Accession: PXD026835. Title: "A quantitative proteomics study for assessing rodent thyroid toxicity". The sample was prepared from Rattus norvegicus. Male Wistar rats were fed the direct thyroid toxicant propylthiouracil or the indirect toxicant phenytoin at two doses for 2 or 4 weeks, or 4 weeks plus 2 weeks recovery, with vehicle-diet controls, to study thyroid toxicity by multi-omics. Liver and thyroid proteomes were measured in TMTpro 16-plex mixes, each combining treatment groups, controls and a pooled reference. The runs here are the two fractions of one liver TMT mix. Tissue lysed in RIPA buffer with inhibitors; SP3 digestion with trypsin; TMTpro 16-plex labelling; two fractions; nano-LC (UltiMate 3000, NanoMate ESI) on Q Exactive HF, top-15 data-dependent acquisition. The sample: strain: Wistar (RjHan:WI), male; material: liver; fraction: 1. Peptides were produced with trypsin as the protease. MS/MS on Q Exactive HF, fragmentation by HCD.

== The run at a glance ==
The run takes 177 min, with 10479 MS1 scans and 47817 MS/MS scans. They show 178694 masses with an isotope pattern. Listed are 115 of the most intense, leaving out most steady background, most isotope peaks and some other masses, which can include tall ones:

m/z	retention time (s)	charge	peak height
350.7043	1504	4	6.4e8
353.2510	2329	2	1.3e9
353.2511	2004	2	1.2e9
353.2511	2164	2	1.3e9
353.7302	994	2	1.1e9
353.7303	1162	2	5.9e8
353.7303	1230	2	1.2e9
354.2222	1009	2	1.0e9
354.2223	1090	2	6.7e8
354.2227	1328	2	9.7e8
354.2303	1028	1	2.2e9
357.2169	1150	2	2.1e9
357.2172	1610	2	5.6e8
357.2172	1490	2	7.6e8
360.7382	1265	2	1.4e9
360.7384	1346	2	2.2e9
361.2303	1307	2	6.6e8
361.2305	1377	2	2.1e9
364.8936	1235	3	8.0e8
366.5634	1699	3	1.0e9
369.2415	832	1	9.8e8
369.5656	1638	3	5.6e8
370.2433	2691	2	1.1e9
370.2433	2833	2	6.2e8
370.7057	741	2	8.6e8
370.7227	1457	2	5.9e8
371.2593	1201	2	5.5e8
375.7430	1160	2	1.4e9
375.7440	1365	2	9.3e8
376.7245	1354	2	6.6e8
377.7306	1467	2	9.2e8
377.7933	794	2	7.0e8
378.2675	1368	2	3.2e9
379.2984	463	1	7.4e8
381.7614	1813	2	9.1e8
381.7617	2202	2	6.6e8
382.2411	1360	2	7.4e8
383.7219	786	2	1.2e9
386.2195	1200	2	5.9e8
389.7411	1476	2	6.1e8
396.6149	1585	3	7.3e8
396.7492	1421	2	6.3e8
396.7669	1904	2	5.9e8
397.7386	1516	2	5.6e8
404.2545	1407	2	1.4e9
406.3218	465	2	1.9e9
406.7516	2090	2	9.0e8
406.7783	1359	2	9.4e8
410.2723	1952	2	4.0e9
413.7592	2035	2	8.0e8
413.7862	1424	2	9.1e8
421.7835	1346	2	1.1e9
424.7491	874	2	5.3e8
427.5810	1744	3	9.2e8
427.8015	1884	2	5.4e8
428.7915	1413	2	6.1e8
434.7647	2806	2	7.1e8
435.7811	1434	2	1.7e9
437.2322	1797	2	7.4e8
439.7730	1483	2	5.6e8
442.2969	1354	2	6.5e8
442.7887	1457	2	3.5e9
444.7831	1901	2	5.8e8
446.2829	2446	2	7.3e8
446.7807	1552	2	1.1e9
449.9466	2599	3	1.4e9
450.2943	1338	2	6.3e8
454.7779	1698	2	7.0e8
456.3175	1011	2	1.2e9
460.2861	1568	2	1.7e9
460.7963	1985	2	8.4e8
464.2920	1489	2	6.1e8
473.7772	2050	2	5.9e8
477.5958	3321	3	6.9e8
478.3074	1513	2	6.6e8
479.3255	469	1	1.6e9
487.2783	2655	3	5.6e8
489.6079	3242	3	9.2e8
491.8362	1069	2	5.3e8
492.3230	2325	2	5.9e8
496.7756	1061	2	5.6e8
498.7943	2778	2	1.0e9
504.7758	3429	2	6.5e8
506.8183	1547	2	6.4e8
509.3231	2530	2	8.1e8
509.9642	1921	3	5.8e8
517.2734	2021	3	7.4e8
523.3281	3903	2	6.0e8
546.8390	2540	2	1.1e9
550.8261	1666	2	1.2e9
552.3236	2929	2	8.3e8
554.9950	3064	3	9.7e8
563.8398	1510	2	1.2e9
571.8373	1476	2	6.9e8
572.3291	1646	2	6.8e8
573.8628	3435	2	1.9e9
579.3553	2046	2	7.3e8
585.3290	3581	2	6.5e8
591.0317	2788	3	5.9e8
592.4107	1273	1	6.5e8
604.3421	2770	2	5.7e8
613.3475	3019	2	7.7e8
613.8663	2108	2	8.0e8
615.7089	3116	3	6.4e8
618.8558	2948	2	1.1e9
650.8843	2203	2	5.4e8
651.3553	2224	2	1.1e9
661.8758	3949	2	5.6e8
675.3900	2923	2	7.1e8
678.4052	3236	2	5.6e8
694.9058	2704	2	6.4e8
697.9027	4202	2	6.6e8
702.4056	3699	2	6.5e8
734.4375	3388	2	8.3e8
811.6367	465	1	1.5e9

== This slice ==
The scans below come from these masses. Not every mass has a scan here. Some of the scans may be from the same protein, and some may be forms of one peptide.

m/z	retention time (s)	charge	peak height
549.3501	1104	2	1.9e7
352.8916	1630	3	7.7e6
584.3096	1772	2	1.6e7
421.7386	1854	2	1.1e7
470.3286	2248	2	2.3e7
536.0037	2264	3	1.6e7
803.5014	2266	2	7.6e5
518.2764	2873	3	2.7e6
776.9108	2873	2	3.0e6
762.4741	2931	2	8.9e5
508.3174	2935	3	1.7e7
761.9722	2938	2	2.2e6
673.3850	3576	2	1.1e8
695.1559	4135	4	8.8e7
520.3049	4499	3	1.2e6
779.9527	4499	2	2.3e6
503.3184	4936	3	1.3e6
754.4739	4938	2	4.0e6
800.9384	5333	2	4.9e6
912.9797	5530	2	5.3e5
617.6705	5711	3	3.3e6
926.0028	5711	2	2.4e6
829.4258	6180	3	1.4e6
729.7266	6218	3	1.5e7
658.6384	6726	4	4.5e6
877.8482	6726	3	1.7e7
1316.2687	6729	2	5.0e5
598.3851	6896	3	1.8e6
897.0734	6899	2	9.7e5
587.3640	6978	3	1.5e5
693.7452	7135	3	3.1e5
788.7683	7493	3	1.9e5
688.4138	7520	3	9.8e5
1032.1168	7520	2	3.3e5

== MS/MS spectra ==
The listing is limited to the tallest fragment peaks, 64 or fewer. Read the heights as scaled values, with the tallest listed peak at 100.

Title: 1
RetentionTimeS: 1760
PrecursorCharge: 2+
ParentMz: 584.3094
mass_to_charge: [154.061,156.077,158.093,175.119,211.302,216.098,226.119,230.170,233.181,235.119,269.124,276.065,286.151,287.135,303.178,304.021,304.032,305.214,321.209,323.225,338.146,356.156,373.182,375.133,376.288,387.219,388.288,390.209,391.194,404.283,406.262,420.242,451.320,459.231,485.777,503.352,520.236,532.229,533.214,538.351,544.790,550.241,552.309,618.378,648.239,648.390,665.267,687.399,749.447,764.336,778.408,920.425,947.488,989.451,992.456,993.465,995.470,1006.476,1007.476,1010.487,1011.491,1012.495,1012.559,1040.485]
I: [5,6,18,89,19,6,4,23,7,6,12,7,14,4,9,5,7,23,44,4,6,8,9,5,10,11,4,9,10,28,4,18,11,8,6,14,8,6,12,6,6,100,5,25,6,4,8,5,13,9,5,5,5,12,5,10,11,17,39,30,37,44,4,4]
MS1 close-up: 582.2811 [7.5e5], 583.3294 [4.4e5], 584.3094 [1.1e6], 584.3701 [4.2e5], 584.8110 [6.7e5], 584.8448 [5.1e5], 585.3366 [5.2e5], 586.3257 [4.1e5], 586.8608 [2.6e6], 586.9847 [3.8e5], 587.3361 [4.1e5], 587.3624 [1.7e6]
Peptide call: [+304.2071]-VVDC[+57.0215]SQR
Conf.: almost certain, 99%
Protein: Estradiol 17-beta-dehydrogenase 11 (Hsd17b11, Q6AYS8)
Ion assignments: y(1)-NH3 at 158.093, y(1) at 175.119, internal SQ at 216.098, internal DC[+57.0215] at 276.065, y(2)-NH3 at 286.151, y(2) at 303.178, intact tag at 305.214, y(3)-NH3 at 373.182, internal VDC[+57.0215] at 375.133, a(1) at 376.288, y(3) at 390.209, b(1) at 404.283, b(2) at 503.352, y(4)-H2O at 532.229, y(4)-NH3 at 533.214, y(4) at 550.241, b(3) at 618.378, y(5)-NH3 at 648.239, y(5) at 665.267, y(6) at 764.336, b(4) at 778.408

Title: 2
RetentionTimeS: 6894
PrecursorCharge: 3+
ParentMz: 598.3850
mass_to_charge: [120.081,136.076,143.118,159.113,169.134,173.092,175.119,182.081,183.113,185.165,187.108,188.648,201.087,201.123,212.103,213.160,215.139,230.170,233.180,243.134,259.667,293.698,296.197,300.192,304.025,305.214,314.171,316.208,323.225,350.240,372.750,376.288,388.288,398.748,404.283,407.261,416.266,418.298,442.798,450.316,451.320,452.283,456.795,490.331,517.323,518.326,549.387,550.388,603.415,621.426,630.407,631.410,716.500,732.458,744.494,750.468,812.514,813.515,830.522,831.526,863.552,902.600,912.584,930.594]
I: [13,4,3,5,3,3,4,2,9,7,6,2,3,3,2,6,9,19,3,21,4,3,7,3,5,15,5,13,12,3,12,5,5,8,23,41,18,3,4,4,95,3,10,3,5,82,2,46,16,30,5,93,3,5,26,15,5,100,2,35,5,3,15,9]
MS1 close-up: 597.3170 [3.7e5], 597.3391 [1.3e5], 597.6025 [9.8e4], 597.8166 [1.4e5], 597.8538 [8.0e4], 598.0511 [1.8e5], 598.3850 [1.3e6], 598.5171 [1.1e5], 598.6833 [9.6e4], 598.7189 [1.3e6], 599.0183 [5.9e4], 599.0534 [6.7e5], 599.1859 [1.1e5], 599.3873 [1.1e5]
Peptide call: [+304.2071]-VNLLSVLEAVK[+304.2071]
Conf.: almost certain, 99%
Protein: Peroxiredoxin-like 2A (Prxl2a, Q6AXX6)
Ion assignments: internal SV-CO at 159.113, internal EA-CO at 173.092, internal LS-H2O at 183.113, internal VL-CO at 185.165, internal SV at 187.108, internal EA at 201.087, internal LS at 201.123, internal VL at 213.160, internal LE-CO at 215.139, internal LE at 243.134, internal LSV at 300.192, intact tag at 305.214, internal LEA at 314.171, a(1) at 376.288, b(1) at 404.283, y(1) at 451.320, a(2) at 490.331, b(2) at 518.326, y(2) at 550.388, a(3) at 603.415, y(3) at 621.426, b(3) at 631.410, a(4) at 716.500, y(4)-H2O at 732.458, b(4) at 744.494, y(4) at 750.468, b(5)-H2O at 813.515, b(5) at 831.526, y(5) at 863.552, a(6) at 902.600, b(6)-H2O at 912.584, b(6) at 930.594

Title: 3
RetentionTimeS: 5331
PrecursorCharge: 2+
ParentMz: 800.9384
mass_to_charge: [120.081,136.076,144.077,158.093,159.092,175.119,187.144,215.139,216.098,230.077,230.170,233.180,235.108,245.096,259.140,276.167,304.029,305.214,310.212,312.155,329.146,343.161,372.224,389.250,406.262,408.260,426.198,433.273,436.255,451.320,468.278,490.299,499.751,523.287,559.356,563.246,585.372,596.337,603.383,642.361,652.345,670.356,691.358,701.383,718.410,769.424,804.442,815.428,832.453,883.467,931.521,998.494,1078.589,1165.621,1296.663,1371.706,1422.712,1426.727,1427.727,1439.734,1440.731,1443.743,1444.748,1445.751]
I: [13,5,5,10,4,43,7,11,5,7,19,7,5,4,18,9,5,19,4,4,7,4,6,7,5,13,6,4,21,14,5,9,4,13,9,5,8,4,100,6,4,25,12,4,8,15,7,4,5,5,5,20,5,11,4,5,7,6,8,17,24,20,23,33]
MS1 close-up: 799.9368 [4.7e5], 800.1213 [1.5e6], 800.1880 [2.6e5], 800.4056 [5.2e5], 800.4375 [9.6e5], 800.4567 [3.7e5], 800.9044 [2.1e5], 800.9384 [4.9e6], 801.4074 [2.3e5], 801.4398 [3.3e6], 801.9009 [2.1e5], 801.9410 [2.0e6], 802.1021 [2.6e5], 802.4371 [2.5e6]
Peptide call: [+304.2071]-MSFVNDLTITR
Conf.: almost certain, 99%
Protein: Adipocyte plasma membrane-associated protein (Apmap, Q7TP48)
Ion assignments: imm. F at 120.081, y(1)-NH3 at 158.093, y(1) at 175.119, internal LT-CO at 187.144, internal LT at 215.139, internal ND at 230.077, internal SF at 235.108, y(2)-NH3 at 259.140, y(2) at 276.167, intact tag at 305.214, internal VND at 329.146, internal NDL at 343.161, y(3)-NH3 at 372.224, y(3) at 389.250, a(1) at 408.260, b(1) at 436.255, y(4) at 490.299, b(2) at 523.287, y(5)-H2O at 585.372, y(5) at 603.383, a(3) at 642.361, b(3)-H2O at 652.345, b(3) at 670.356, y(6)-NH3 at 701.383, y(6) at 718.410, b(4) at 769.424, y(7)-NH3 at 815.428, y(7) at 832.453, b(5) at 883.467, y(8) at 931.521, b(6) at 998.494, y(9) at 1078.589, y(10) at 1165.621

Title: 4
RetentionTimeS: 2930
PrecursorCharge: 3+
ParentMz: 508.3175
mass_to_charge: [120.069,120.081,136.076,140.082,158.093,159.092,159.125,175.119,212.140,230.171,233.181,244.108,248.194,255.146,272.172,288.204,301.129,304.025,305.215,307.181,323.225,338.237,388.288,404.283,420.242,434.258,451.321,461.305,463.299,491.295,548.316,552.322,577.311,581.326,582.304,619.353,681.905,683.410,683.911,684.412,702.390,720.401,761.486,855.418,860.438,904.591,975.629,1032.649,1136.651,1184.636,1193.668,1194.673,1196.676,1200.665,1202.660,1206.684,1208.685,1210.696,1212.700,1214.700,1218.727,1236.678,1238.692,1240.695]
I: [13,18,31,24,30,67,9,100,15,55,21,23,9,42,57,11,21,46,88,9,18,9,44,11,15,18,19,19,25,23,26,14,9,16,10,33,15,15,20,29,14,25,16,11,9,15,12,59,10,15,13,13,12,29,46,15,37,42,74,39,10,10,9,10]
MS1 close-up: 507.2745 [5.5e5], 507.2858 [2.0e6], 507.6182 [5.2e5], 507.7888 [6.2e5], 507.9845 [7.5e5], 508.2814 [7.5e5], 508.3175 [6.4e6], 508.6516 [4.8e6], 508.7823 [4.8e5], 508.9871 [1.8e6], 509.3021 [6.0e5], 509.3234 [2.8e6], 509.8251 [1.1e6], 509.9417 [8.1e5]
Peptide call: [+304.2071]-WGATVK[+304.2071]PR
Conf.: almost certain, 99%
Protein: Androgen-dependent TFPI-regulating protein (Adtrp, Q5M828)
Ion assignments: y(1)-NH3 at 158.093, imm. W at 159.092, y(1) at 175.119, y(2)-NH3 at 255.146, y(2) at 272.172, intact tag at 305.215, a(1) at 463.299, b(1) at 491.295, b(2) at 548.316, b(3) at 619.353, b(4)-H2O at 702.390, b(4) at 720.401, y(5) at 904.591, y(6) at 975.629, y(7) at 1032.649

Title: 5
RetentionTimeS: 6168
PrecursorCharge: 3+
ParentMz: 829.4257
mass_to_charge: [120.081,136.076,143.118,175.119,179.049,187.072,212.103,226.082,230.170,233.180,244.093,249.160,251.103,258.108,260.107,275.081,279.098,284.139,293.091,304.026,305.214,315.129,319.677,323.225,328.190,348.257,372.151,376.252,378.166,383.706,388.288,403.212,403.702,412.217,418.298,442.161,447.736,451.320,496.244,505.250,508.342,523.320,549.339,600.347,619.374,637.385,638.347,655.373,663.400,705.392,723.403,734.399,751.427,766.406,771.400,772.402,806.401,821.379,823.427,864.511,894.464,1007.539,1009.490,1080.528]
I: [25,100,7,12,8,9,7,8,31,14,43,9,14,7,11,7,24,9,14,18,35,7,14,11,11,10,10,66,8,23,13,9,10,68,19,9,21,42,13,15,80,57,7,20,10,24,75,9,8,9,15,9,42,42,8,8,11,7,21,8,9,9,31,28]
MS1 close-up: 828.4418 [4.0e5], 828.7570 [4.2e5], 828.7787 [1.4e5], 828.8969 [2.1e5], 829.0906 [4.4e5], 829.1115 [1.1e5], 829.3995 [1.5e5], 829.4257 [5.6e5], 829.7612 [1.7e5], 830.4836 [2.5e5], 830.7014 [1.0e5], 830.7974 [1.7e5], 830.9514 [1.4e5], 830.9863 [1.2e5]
Peptide call: not identified

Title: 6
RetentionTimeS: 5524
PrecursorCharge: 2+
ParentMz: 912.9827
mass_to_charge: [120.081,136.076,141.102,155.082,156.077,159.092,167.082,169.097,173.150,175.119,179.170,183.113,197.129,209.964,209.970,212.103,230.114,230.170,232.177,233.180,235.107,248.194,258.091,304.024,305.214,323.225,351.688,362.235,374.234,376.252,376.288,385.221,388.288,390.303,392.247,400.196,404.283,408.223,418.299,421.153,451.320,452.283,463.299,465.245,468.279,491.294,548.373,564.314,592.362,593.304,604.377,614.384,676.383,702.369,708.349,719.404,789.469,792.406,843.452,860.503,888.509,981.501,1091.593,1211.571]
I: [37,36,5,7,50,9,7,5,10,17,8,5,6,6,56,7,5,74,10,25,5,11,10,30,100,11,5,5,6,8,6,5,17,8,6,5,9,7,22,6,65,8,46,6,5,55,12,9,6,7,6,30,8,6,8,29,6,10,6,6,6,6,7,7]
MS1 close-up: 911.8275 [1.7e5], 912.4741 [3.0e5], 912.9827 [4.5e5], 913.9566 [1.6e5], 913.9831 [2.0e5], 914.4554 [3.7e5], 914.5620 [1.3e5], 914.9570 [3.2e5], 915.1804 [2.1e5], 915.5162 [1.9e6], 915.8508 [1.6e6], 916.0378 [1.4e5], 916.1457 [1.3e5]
Peptide call: [+304.2071]-WDLFAC[+57.0215]NYK[+304.2071]
Conf.: less likely, 35%
Protein: Cohesin subunit SA (Stag2, A0A0G2K4D9), if the peptide is right
Ion assignments: imm. F at 120.081, imm. Y at 136.076, imm. W at 159.092, intact tag at 305.214, y(1) at 451.320, a(1) at 463.299, b(1) at 491.294, y(2) at 614.384, b(3) at 719.404

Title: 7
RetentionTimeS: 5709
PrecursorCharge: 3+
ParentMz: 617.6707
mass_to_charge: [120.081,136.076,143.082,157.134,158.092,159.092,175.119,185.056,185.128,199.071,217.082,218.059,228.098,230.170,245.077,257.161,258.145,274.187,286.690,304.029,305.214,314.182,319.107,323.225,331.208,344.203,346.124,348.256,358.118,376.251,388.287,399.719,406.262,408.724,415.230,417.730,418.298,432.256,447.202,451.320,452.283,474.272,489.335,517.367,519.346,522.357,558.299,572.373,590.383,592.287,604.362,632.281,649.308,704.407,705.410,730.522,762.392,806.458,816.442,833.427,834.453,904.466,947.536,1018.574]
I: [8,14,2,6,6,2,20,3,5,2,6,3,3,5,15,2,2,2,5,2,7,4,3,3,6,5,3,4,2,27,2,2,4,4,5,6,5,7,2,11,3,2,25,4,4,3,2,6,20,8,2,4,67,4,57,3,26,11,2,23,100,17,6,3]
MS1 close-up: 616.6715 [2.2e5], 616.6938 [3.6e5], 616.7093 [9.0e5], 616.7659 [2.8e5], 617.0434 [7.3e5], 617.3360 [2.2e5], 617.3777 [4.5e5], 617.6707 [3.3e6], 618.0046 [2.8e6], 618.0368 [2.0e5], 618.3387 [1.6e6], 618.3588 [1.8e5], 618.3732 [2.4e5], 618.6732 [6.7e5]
Peptide call: [+304.2071]-ALTDELAALGC[+57.0215]TGVR
Conf.: almost certain, 99%
Protein: Estradiol 17-beta-dehydrogenase 11 (Hsd17b11, Q6AYS8)
Ion assignments: internal AA at 143.082, internal LA-CO at 157.134, y(1)-NH3 at 158.092, y(1) at 175.119, internal LA at 185.128, internal TD-H2O at 199.071, internal TD at 217.082, internal GC[+57.0215] at 218.059, internal DE at 245.077, y(2)-NH3 at 257.161, internal TGV at 258.145, y(2) at 274.187, intact tag at 305.214, y(3)-NH3 at 314.182, internal GC[+57.0215]T at 319.107, y(3) at 331.208, internal TDE at 346.124, a(1) at 348.256, b(1) at 376.251, y(4)-NH3 at 415.230, y(4) at 432.256, b(2) at 489.335, b(3)-H2O at 572.373, b(3) at 590.383, y(5) at 592.287, y(6)-NH3 at 632.281, y(6) at 649.308, b(4) at 705.410, y(7) at 762.392, a(5) at 806.458, b(5)-H2O at 816.442, y(8) at 833.427, b(5) at 834.453, y(9) at 904.466, b(6) at 947.536, b(7) at 1018.574

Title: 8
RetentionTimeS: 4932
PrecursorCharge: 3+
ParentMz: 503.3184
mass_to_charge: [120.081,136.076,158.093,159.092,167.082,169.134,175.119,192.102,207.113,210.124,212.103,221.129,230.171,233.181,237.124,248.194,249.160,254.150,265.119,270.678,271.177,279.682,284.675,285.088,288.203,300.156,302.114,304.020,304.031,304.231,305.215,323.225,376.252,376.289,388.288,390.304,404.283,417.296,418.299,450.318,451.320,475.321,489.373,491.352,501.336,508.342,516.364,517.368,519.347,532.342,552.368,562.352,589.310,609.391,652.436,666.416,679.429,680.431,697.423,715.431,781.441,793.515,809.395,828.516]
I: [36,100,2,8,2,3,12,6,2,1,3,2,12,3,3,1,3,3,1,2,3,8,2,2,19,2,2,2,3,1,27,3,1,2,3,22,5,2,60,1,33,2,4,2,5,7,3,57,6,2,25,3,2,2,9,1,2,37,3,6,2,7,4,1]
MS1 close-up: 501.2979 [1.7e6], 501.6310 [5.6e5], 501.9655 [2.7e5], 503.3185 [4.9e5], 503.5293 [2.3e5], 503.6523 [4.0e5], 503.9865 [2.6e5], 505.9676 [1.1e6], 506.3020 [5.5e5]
Peptide call: [+304.2071]-IVYLYTK[+304.2071]
Conf.: almost certain, 99%
Protein: Large ribosomal subunit protein eL34 (Rpl34, A6HVR9)
Ion assignments: imm. Y at 136.076, internal YT-CO at 237.124, internal YT at 265.119, intact tag at 305.215, a(1) at 390.304, b(1) at 418.299, y(1) at 451.320, a(2) at 489.373, b(2) at 517.368, y(2) at 552.368, a(3) at 652.436, b(3) at 680.431, y(3)-H2O at 697.423, y(3) at 715.431, b(4) at 793.515, y(4) at 828.516

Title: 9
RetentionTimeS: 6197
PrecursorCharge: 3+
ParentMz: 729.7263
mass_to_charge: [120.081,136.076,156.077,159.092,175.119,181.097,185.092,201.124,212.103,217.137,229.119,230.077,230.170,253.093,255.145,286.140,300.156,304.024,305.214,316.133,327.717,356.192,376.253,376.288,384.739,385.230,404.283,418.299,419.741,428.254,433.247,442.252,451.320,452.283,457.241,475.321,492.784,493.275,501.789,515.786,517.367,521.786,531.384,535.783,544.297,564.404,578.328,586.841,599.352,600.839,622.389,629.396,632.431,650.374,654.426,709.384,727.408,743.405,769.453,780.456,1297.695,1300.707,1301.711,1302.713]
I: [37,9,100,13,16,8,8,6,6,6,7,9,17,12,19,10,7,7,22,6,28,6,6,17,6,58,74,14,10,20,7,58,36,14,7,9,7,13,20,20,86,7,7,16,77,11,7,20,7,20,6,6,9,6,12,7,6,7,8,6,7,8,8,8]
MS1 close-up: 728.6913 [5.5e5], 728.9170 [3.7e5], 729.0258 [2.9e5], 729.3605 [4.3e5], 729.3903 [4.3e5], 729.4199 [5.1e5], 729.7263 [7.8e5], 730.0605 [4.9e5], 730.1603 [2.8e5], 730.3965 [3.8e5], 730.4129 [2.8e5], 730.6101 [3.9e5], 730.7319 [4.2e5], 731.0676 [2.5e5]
Peptide call: unassigned

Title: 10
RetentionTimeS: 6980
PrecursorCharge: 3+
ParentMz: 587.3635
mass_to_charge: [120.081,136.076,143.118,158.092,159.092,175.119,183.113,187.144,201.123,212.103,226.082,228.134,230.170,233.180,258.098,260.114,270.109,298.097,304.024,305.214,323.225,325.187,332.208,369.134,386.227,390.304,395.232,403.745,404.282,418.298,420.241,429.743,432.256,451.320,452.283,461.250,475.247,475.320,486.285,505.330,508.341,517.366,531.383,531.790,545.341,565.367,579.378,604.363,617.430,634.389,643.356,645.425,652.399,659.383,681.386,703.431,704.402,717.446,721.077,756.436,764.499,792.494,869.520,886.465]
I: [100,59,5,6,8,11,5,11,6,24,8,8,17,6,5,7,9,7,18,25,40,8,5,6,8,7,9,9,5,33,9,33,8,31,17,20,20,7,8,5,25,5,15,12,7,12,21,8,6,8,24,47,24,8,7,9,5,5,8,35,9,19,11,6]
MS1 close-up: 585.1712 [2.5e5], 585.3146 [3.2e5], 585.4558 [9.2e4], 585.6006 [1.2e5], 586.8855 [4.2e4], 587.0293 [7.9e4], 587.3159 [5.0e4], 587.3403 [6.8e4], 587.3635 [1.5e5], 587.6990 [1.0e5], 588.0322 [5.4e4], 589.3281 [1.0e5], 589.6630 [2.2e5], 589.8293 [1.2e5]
Peptide call: [+304.2071]-LLNFVLPNISLGR
Conf.: almost certain, 99%
Protein: Monoglyceride lipase (Mgll, Q8R431)
Ion assignments: imm. F at 120.081, y(1)-NH3 at 158.092, y(1) at 175.119, intact tag at 305.214, internal LPN at 325.187, a(1) at 390.304, b(1) at 418.298, y(4) at 432.256, b(2) at 531.383, y(5) at 545.341, a(3) at 617.430, b(3) at 645.425, y(6) at 659.383, y(7) at 756.436, a(4) at 764.499, b(4) at 792.494, y(8) at 869.520

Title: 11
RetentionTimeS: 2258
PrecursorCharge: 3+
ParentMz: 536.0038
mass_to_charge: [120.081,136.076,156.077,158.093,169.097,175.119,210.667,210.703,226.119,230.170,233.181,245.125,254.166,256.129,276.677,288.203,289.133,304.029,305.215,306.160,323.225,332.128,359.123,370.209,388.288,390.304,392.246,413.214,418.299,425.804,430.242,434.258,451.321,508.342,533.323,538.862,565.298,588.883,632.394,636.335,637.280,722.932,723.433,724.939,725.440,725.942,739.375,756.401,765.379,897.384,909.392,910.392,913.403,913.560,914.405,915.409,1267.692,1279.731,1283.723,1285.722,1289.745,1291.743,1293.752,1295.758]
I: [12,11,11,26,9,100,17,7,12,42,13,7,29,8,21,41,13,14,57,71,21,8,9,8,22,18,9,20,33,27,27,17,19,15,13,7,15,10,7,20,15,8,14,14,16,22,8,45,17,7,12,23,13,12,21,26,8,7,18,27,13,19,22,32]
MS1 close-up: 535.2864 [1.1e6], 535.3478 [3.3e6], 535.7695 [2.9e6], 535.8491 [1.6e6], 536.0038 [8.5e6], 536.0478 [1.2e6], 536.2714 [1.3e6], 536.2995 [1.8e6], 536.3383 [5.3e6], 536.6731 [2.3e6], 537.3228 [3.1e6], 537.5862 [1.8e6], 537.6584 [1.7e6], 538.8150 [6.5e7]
Peptide call: [+304.2071]-IK[+304.2071]PQTPASR
Conf.: highly likely, 95%
Protein: Peroxiredoxin-like 2A (Prxl2a, Q6AXX6)
Ion assignments: y(1)-NH3 at 158.093, y(1) at 175.119, y(2)-NH3 at 245.125, internal PAS at 256.129, intact tag at 305.215, a(1) at 390.304, y(4)-NH3 at 413.214, b(1) at 418.299, b(2)++ at 425.804, y(4) at 430.242, b(5)++ at 588.883, y(7)-NH3 at 739.375, y(7) at 756.401

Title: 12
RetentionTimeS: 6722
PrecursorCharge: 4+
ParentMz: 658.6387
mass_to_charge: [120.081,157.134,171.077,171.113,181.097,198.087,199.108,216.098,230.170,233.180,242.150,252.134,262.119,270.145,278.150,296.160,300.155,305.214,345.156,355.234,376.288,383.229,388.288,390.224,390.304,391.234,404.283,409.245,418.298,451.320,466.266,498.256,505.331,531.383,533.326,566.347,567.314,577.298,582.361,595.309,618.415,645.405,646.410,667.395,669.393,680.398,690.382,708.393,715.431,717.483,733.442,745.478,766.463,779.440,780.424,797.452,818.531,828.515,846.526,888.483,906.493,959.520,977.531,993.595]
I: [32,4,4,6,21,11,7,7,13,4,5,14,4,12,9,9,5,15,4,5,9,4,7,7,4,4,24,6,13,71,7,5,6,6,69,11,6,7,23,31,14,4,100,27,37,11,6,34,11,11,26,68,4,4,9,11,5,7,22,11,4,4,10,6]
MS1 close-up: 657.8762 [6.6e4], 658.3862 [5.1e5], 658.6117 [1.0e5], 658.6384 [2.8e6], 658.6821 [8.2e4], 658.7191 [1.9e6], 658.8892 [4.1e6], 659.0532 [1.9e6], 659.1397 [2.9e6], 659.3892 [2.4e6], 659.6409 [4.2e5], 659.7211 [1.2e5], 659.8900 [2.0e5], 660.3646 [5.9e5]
Peptide call: [+304.2071]-VELVPPTLGEIPTAIQSMK[+304.2071]
Conf.: highly likely, 90%
Protein: ATP synthase F(0) complex subunit g, mitochondrial (Atp5mg, Q6PDU7)
Ion assignments: internal LG at 171.113, internal PT-H2O at 181.097, internal QS-H2O at 198.087, internal PT at 199.108, internal QS at 216.098, internal IQ at 242.150, internal PTA-H2O at 252.134, internal PTA at 270.145, internal PPT-H2O at 278.150, internal PPT at 296.160, internal LGE at 300.155, intact tag at 305.214, a(1) at 376.288, internal IPTA at 383.229, y(4)-H2O++ at 390.224, b(1) at 404.283, internal PPTL at 409.245, y(1) at 451.320, internal PPTLG at 466.266, internal PTLGE at 498.256, a(2) at 505.331, b(2) at 533.326, y(2) at 582.361, internal PPTLGE at 595.309, a(3) at 618.415, b(3) at 646.410, y(3) at 669.393, a(4) at 717.483, b(4) at 745.478, y(4)-H2O at 779.440, y(4)-NH3 at 780.424, y(4) at 797.452
Likely also present: [+304.2071]-IIDSLFNTVTDK[+304.2071]/3 at m/z 658.72, with b(2) at 531.383, y(2) at 566.347, y(3) at 667.395, b(4) at 733.442, y(4) at 766.463, b(5) at 846.526, b(6) at 993.595

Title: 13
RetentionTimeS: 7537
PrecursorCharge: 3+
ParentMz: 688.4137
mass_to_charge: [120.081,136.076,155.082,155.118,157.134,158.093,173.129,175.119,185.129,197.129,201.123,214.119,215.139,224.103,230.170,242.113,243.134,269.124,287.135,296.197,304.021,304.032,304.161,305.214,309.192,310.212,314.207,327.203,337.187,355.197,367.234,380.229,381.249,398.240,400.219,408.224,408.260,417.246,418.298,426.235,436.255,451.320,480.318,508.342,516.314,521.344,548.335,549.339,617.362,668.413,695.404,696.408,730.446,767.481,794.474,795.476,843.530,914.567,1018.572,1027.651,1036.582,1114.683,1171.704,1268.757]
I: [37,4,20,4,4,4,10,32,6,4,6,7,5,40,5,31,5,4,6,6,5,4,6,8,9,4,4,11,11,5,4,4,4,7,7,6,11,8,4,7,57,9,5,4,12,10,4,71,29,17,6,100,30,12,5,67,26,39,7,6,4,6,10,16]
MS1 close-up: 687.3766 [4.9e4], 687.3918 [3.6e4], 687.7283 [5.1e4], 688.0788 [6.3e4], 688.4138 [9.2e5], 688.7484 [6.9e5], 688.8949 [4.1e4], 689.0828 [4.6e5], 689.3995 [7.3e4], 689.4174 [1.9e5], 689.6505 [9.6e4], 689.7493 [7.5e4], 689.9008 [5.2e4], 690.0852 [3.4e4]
Peptide call: [+304.2071]-MIFVPGSIALLTVLER
Conf.: almost certain, 99%
Protein: Estradiol 17-beta-dehydrogenase 11 (Hsd17b11, Q6AYS8)
Ion assignments: imm. F at 120.081, internal PG at 155.082, internal IA-CO at 157.134, y(1)-NH3 at 158.093, internal SI-CO at 173.129, y(1) at 175.119, internal IA at 185.129, internal VP at 197.129, internal SI at 201.123, internal LT at 215.139, internal PGS-H2O at 224.103, internal PGS at 242.113, internal LE at 243.134, y(2)-NH3 at 287.135, internal LTV-H2O at 296.197, y(2) at 304.161, intact tag at 305.214, internal LTV at 314.207, internal PGSI at 355.197, y(3)-NH3 at 400.219, a(1) at 408.260, y(3) at 417.246, internal PGSIA at 426.235, b(1) at 436.255, y(4) at 516.314, a(2) at 521.344, b(2) at 549.339, y(5) at 617.362, a(3) at 668.413, b(3) at 696.408, y(6) at 730.446, a(4) at 767.481, b(4) at 795.476, y(7) at 843.530, y(8) at 914.567, b(7)-H2O at 1018.572, y(9) at 1027.651, b(7) at 1036.582, y(10) at 1114.683, y(11) at 1171.704, y(12) at 1268.757

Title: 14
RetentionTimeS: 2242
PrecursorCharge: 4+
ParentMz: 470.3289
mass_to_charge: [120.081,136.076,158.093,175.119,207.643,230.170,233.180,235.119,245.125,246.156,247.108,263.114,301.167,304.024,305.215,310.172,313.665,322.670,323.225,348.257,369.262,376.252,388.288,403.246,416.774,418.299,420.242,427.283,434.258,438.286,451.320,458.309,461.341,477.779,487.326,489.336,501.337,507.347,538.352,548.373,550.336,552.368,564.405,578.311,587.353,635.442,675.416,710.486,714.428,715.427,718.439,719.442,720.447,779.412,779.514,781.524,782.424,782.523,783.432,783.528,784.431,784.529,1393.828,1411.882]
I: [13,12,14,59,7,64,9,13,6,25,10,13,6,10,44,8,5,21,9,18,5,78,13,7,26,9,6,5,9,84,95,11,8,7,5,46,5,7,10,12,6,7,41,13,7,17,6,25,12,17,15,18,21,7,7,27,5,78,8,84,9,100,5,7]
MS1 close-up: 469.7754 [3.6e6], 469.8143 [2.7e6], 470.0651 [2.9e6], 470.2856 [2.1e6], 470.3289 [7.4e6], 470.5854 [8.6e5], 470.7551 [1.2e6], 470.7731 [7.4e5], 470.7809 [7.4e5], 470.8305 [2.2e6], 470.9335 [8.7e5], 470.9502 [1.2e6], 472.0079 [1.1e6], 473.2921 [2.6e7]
Peptide call: unknown

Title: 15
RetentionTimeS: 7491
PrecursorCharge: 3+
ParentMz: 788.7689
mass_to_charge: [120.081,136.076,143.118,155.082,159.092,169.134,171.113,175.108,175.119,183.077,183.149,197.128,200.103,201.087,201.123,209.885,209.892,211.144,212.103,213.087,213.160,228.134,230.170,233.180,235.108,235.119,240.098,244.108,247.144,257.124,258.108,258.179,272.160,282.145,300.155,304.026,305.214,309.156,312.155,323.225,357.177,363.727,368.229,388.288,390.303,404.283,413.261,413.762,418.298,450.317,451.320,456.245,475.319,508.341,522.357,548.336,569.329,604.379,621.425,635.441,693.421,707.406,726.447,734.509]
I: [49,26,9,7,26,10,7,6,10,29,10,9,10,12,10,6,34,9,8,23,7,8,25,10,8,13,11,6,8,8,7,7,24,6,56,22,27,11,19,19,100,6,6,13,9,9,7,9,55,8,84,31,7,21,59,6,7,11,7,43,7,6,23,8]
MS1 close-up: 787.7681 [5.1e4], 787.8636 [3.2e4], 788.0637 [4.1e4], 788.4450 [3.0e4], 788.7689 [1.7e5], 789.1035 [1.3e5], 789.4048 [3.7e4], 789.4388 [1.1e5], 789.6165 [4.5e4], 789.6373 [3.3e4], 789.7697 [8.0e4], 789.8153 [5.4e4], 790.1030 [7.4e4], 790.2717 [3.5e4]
Peptide call: [+42.0106]-SAVGVLSFAQQGWEQVLAK[+304.2071]
Conf.: almost certain, 99%
Protein: Sec1 family domain containing 2 (Scfd2, Q5U2R9)
Ion assignments: imm. F at 120.081, internal AV-CO at 143.118, imm. W at 159.092, internal AV at 171.113, b(2)-H2O at 183.077, internal AQ at 200.103, b(2) at 201.087, internal LS at 201.123, internal VL at 213.160, internal QV at 228.134, internal SF at 235.108, internal EQ-H2O at 240.098, internal GW at 244.108, internal QQ at 257.124, internal EQ at 258.108, a(3) at 272.160, b(3)-H2O at 282.145, b(3) at 300.155, intact tag at 305.214, b(4) at 357.177, y(1) at 451.320, b(5) at 456.245, y(2) at 522.357, b(6) at 569.329, y(3) at 635.441, y(4) at 734.509

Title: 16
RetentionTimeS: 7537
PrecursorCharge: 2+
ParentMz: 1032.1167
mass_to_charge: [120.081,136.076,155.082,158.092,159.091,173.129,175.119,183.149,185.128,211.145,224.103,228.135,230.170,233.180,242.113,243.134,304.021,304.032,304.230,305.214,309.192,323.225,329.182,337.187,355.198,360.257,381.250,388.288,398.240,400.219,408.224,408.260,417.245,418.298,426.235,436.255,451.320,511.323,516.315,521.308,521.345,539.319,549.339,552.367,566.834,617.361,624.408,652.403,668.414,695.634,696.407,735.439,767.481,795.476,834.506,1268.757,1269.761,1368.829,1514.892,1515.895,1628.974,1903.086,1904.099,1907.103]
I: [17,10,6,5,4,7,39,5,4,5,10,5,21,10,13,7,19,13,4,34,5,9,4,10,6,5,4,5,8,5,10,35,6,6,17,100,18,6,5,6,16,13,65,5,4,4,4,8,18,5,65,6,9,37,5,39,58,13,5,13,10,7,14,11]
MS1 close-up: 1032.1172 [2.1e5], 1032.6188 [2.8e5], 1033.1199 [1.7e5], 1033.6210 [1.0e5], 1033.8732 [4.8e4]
Same neutral mass as scan 13, in a different charge state and at about the same time. The peaks in common include scan 13's b(2), b(3), b(4), y(1), y(3), y(4), y(5) and y(12).
Peptide call: [+304.2071]-MIFVPGSIALLTVLER
Conf.: almost certain, 99%
Protein: Estradiol 17-beta-dehydrogenase 11 (Hsd17b11, Q6AYS8)
Ion assignments: imm. F at 120.081, internal PG at 155.082, y(1)-NH3 at 158.092, y(1) at 175.119, internal IA at 185.128, internal PGS-H2O at 224.103, internal PGS at 242.113, internal LE at 243.134, intact tag at 305.214, internal GSIA at 329.182, internal PGSI at 355.198, y(3)-NH3 at 400.219, a(1) at 408.260, y(3) at 417.245, internal PGSIA at 426.235, b(1) at 436.255, y(4) at 516.315, a(2) at 521.345, internal PGSIAL at 539.319, b(2) at 549.339, y(5) at 617.361, a(3) at 668.414, b(3) at 696.407, a(4) at 767.481, b(4) at 795.476, y(12) at 1268.757, y(12) 13C at 1269.761, y(14) at 1514.892, b(13)-H2O at 1628.974

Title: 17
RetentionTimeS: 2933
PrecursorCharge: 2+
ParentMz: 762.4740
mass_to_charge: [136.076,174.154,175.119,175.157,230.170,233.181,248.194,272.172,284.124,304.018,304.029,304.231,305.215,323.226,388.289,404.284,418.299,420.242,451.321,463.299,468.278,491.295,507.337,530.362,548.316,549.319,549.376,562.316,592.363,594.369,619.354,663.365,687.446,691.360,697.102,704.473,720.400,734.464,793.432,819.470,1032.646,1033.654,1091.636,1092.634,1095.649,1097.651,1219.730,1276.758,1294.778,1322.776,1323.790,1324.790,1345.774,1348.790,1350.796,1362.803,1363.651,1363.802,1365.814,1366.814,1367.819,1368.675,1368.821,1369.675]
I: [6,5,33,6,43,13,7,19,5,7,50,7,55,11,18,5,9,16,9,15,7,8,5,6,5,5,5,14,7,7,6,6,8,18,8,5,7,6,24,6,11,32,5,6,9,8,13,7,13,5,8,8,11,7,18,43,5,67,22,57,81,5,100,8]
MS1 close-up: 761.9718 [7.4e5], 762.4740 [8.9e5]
Peptide call: [+304.2071]-WGATVK[+304.2071]PR at M+1
Conf.: highly likely, 90%
Protein: Androgen-dependent TFPI-regulating protein (Adtrp, Q5M828)
Ion assignments: y(1) at 175.119, y(2) at 272.172, intact tag at 305.215, a(1) at 463.299, b(1) at 491.295, b(2) at 548.316, b(2) 13C at 549.319, b(3) at 619.354, y(3)-NH3 at 687.446, y(3) at 704.473, b(4) at 720.400, b(5) at 819.470, y(7) at 1032.646, y(7) 13C at 1033.654

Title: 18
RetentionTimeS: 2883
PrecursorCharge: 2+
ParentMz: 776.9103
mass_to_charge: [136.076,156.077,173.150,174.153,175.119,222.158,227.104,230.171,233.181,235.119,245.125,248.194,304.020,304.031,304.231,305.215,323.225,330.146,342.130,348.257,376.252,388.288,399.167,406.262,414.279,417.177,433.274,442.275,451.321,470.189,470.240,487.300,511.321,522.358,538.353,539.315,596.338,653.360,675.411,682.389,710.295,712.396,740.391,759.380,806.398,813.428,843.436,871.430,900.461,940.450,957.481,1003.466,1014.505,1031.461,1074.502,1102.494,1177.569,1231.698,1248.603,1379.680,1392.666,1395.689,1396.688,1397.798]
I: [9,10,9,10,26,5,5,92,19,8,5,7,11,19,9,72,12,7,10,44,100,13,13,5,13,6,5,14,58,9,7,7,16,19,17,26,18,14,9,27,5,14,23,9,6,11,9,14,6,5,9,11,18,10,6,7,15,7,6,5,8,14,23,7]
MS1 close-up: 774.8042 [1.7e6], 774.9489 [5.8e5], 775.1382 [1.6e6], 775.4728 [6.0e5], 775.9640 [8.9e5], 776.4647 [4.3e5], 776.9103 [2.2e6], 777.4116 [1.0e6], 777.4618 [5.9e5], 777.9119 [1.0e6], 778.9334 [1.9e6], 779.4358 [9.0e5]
Peptide call: [+304.2071]-AYGGSMC[+57.0215]AK[+304.2071]
Conf.: almost certain, 99%
Protein: Large ribosomal subunit protein eL34 (Rpl34, A6HVR9)
Ion assignments: imm. Y at 136.076, intact tag at 305.215, a(1) at 348.257, b(1) at 376.252, y(1) at 451.321, y(6)-H2O++ at 470.240, a(2) at 511.321, y(2) at 522.358, b(2) at 539.315, b(3) at 596.338, b(4) at 653.360, y(3) at 682.389, a(5) at 712.396, b(5) at 740.391, y(4) at 813.428, a(6) at 843.436, b(6) at 871.430, y(5) at 900.461, y(6)-NH3 at 940.450, y(6) at 957.481, a(7) at 1003.466, y(7) at 1014.505, b(7) at 1031.461, a(8) at 1074.502, b(8) at 1102.494, y(8) at 1177.569

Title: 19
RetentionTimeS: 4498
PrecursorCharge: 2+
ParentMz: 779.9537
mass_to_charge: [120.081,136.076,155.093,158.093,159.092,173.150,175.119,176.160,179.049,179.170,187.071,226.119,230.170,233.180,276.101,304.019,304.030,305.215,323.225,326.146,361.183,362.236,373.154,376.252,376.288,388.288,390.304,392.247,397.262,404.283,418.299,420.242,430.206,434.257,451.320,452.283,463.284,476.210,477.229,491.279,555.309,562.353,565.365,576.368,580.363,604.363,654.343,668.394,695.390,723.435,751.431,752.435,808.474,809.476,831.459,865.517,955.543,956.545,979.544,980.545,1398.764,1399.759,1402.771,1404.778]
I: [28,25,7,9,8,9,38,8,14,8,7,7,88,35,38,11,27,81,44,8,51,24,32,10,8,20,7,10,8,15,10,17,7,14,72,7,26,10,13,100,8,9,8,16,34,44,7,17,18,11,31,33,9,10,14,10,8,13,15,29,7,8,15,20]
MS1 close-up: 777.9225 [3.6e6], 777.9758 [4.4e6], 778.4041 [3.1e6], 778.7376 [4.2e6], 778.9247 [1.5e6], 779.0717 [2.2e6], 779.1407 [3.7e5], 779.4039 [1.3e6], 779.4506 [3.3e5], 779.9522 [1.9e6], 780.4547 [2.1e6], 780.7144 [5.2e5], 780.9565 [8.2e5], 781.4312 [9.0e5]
Peptide call: [+304.2071]-GEIFLDEK[+304.2071]
Conf.: almost certain, 99%
Protein: Peroxiredoxin-like 2A (Prxl2a, Q6AXX6)
Ion assignments: imm. F at 120.081, intact tag at 305.215, b(1) at 362.236, y(1) at 451.320, a(2) at 463.284, b(2) at 491.279, y(2)-H2O at 562.353, a(3) at 576.368, y(2) at 580.363, b(3) at 604.363, y(3) at 695.390, a(4) at 723.435, b(4) at 751.431, y(4) at 808.474, y(5) at 955.543, b(6) at 979.544

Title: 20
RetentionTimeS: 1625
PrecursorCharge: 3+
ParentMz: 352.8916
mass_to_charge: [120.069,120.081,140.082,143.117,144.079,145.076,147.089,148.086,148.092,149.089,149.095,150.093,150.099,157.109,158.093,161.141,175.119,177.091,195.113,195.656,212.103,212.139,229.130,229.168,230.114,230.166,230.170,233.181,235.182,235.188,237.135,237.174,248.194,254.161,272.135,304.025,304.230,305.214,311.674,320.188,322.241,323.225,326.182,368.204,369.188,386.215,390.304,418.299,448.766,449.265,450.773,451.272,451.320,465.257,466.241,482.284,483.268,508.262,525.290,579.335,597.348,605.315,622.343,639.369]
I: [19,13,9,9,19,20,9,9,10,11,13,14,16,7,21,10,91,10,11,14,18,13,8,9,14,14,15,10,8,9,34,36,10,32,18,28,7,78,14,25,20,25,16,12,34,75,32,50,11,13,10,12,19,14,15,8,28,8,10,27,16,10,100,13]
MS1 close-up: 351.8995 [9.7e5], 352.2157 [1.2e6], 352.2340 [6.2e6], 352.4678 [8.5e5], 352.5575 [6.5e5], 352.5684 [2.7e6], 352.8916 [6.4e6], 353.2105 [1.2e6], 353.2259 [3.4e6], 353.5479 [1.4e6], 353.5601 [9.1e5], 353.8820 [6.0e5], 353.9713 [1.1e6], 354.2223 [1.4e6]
Peptide call: [+304.2071]-LRPGPGR
Conf.: about even, 55%
Protein: TGF-beta receptor type-1 (Tgfbr1, A0A0H2UHE8), if the peptide is right
Ion assignments: y(1)-H2O at 157.109, y(1)-NH3 at 158.093, y(1) at 175.119, internal GPG at 212.103, intact tag at 305.214, y(6)-NH3++ at 311.674, y(6)++ at 320.188, y(4)-H2O at 368.204, y(4)-NH3 at 369.188, y(4) at 386.215, a(1) at 390.304, b(1) at 418.299, y(5)-NH3 at 466.241, y(5) at 483.268, y(6)-NH3 at 622.343, y(6) at 639.369

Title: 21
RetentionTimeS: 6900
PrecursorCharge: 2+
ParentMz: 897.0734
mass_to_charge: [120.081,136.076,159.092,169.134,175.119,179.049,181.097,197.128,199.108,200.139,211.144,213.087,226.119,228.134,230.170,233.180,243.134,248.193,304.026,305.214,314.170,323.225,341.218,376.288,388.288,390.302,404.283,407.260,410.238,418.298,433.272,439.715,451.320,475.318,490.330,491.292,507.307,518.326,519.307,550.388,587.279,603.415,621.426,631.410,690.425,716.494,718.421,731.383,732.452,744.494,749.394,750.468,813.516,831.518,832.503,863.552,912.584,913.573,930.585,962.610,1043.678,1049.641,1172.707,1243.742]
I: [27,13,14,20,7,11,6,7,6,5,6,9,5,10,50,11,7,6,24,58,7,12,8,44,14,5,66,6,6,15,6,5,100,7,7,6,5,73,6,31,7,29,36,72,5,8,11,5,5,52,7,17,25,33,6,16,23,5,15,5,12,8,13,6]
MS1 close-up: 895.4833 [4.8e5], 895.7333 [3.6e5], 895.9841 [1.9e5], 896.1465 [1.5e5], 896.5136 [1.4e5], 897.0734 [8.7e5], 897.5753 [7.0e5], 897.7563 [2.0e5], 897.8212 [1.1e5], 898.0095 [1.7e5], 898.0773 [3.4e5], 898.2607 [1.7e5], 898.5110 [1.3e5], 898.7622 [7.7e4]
Same neutral mass as scan 2, at another charge and at about the same time. Shared peaks include that scan's b(3), b(4), b(5), y(1), y(2), y(3), y(4) and y(5).
Peptide call: [+304.2071]-VNLLSVLEAVK[+304.2071]
Conf.: almost certain, 99%
Protein: Peroxiredoxin-like 2A (Prxl2a, Q6AXX6)
Ion assignments: internal NL-CO at 200.139, internal NL at 228.134, internal LE at 243.134, intact tag at 305.214, internal LEA at 314.170, internal NLL at 341.218, a(1) at 376.288, b(1) at 404.283, y(1) at 451.320, a(2) at 490.330, b(2) at 518.326, y(2) at 550.388, a(3) at 603.415, y(3) at 621.426, b(3) at 631.410, a(4) at 716.494, y(4)-H2O at 732.452, b(4) at 744.494, y(4) at 750.468, b(5)-H2O at 813.516, b(5) at 831.518, y(5) at 863.552, b(6)-H2O at 912.584, b(6)-NH3 at 913.573, b(7) at 1043.678

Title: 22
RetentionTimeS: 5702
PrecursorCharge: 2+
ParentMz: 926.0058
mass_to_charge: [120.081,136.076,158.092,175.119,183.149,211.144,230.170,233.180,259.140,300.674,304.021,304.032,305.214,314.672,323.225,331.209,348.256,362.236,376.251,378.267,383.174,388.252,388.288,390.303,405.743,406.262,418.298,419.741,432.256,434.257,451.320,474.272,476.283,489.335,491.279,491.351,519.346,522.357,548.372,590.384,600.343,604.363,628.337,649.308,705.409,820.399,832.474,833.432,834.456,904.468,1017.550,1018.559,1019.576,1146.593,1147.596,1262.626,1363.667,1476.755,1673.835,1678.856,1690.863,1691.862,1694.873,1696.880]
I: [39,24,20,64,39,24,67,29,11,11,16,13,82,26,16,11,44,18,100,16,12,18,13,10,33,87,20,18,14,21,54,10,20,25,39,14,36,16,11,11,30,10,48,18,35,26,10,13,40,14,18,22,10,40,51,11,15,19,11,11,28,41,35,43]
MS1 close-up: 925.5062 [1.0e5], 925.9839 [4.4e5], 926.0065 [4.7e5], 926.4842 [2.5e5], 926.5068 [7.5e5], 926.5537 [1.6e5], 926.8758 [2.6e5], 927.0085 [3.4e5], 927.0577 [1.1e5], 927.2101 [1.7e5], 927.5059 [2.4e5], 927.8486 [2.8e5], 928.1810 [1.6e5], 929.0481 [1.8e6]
Same neutral mass as scan 7, at another charge and at about the same time. The peaks in common include scan 7's b(4), b(5), y(1), y(3), y(4), y(6), y(8) and y(9).
Peptide call: [+304.2071]-ALTDELAALGC[+57.0215]TGVR
Conf.: almost certain, 99%
Protein: Estradiol 17-beta-dehydrogenase 11 (Hsd17b11, Q6AYS8)
Ion assignments: y(1)-NH3 at 158.092, y(1) at 175.119, intact tag at 305.214, y(3) at 331.209, a(1) at 348.256, b(1) at 376.251, y(4) at 432.256, b(2) at 489.335, b(3) at 590.384, y(6) at 649.308, b(4) at 705.409, y(8) at 833.432, b(5) at 834.456, y(9) at 904.468, y(10) at 1017.550, y(10) 13C at 1018.559, y(11) at 1146.593, y(11) 13C at 1147.596

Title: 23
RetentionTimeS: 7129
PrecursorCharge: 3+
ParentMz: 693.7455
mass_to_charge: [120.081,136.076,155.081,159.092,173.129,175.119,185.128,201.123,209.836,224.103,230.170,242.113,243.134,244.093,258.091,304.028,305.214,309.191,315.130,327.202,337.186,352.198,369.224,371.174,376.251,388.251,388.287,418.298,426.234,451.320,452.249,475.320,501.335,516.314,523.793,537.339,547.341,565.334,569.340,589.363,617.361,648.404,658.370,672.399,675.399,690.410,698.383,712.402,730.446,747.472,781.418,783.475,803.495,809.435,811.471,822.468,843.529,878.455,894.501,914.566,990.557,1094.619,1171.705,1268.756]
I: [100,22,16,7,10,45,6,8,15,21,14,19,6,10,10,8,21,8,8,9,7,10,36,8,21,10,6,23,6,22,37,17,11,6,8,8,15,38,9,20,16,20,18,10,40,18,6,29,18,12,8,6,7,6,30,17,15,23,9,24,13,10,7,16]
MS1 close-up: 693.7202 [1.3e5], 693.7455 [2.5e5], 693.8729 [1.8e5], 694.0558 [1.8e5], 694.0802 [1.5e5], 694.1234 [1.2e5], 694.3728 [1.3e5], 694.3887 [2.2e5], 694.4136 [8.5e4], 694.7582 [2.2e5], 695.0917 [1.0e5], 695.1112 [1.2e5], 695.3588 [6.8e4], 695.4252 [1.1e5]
Relative to scan 13, this peptide measures about 16.00 Da heavier. Recurring here: scan 13's y(1), y(4), y(5), y(6), y(7), y(8), y(11) and y(12). Moved by the same mass: that scan's b(1) to 452.249, b(2) to 565.334, b(3) to 712.402, b(4) to 811.471.
Peptide call: [+304.2071]-M[+15.9949]IFVPGSIALLTVLER
Conf.: almost certain, 99%
Protein: Estradiol 17-beta-dehydrogenase 11 (Hsd17b11, Q6AYS8)
Ion assignments: imm. F at 120.081, internal PG at 155.081, internal SI-CO at 173.129, y(1) at 175.119, internal IA at 185.128, internal SI at 201.123, internal PGS-H2O at 224.103, internal PGS at 242.113, internal LE at 243.134, intact tag at 305.214, internal PGSIA at 426.234, b(1) at 452.249, b(2)-CH4SO at 501.335, y(4) at 516.314, a(2) at 537.339, b(2) at 565.334, y(5) at 617.361, b(3)-CH4SO at 648.404, b(3) at 712.402, y(6) at 730.446, b(4)-CH4SO at 747.472, a(4) at 783.475, b(4) at 811.471, y(7) at 843.529, y(8) at 914.566, y(11) at 1171.705, y(12) at 1268.756
Likely also present: [+304.2071]-LEQFVSILM[+15.9949]ESIPPR/3 at m/z 693.72, with y(3) at 369.224, b(2) at 547.341, y(5) at 569.340, b(3) at 675.399, y(6) at 698.383, b(4) at 822.468

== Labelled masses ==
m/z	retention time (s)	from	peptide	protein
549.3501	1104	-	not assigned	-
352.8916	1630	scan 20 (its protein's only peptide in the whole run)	[+304.2071]-LRPGPGR (uncertain)	Tgfbr1, if the peptide is right (rests on one peptide)
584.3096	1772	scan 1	[+304.2071]-VVDC[+57.0215]SQR	Hsd17b11
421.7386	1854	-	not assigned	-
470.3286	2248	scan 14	not assigned	-
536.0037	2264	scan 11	[+304.2071]-IK[+304.2071]PQTPASR	Prxl2a
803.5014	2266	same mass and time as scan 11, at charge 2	[+304.2071]-IK[+304.2071]PQTPASR	Prxl2a
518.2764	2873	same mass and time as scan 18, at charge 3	[+304.2071]-AYGGSMC[+57.0215]AK[+304.2071]	Rpl34
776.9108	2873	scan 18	[+304.2071]-AYGGSMC[+57.0215]AK[+304.2071]	Rpl34
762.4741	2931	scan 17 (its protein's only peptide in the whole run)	[+304.2071]-WGATVK[+304.2071]PR at M+1	Adtrp (rests on one peptide)
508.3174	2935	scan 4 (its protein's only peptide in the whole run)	[+304.2071]-WGATVK[+304.2071]PR	Adtrp (rests on one peptide)
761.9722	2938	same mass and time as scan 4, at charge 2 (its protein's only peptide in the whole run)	[+304.2071]-WGATVK[+304.2071]PR	Adtrp (rests on one peptide)
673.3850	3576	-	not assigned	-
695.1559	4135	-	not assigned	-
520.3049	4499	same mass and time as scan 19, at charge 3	[+304.2071]-GEIFLDEK[+304.2071]	Prxl2a
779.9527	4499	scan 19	[+304.2071]-GEIFLDEK[+304.2071]	Prxl2a
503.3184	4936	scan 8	[+304.2071]-IVYLYTK[+304.2071]	Rpl34
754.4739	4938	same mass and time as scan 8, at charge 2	[+304.2071]-IVYLYTK[+304.2071]	Rpl34
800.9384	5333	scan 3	[+304.2071]-MSFVNDLTITR	Apmap
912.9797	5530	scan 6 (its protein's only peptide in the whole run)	[+304.2071]-WDLFAC[+57.0215]NYK[+304.2071] (only a guess)	Stag2, if the peptide is right (rests on one peptide)
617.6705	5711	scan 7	[+304.2071]-ALTDELAALGC[+57.0215]TGVR	Hsd17b11
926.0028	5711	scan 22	[+304.2071]-ALTDELAALGC[+57.0215]TGVR	Hsd17b11
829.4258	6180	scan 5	not assigned	-
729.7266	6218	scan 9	not assigned	-
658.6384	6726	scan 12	[+304.2071]-VELVPPTLGEIPTAIQSMK[+304.2071]	Atp5mg
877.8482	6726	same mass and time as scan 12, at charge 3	[+304.2071]-VELVPPTLGEIPTAIQSMK[+304.2071]	Atp5mg
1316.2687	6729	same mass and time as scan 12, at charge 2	[+304.2071]-VELVPPTLGEIPTAIQSMK[+304.2071]	Atp5mg
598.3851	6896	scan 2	[+304.2071]-VNLLSVLEAVK[+304.2071]	Prxl2a
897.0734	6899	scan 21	[+304.2071]-VNLLSVLEAVK[+304.2071]	Prxl2a
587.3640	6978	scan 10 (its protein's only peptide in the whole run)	[+304.2071]-LLNFVLPNISLGR	Mgll (rests on one peptide)
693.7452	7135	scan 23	[+304.2071]-M[+15.9949]IFVPGSIALLTVLER	Hsd17b11
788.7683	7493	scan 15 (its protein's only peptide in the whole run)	[+42.0106]-SAVGVLSFAQQGWEQVLAK[+304.2071]	Scfd2 (rests on one peptide)
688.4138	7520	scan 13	[+304.2071]-MIFVPGSIALLTVLER	Hsd17b11
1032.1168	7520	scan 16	[+304.2071]-MIFVPGSIALLTVLER	Hsd17b11

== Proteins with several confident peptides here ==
- Scans 1, 7, 13, 16, 22 and 23: 3 peptides of Estradiol 17-beta-dehydrogenase 11 (Hsd17b11, Q6AYS8). These scans cover residues 91-97, 198-212 and 256-271 of its 298 residues.
- Scans 2, 11, 19 and 21: 3 peptides of Peroxiredoxin-like 2A (Prxl2a, Q6AXX6). These scans cover residues 130-137, 207-217 and 219-227 of its 229 residues.
- Scans 8 and 18: 2 peptides of Large ribosomal subunit protein eL34 (Rpl34, A6HVR9). These scans cover residues 30-36 and 77-85 of its 117 residues.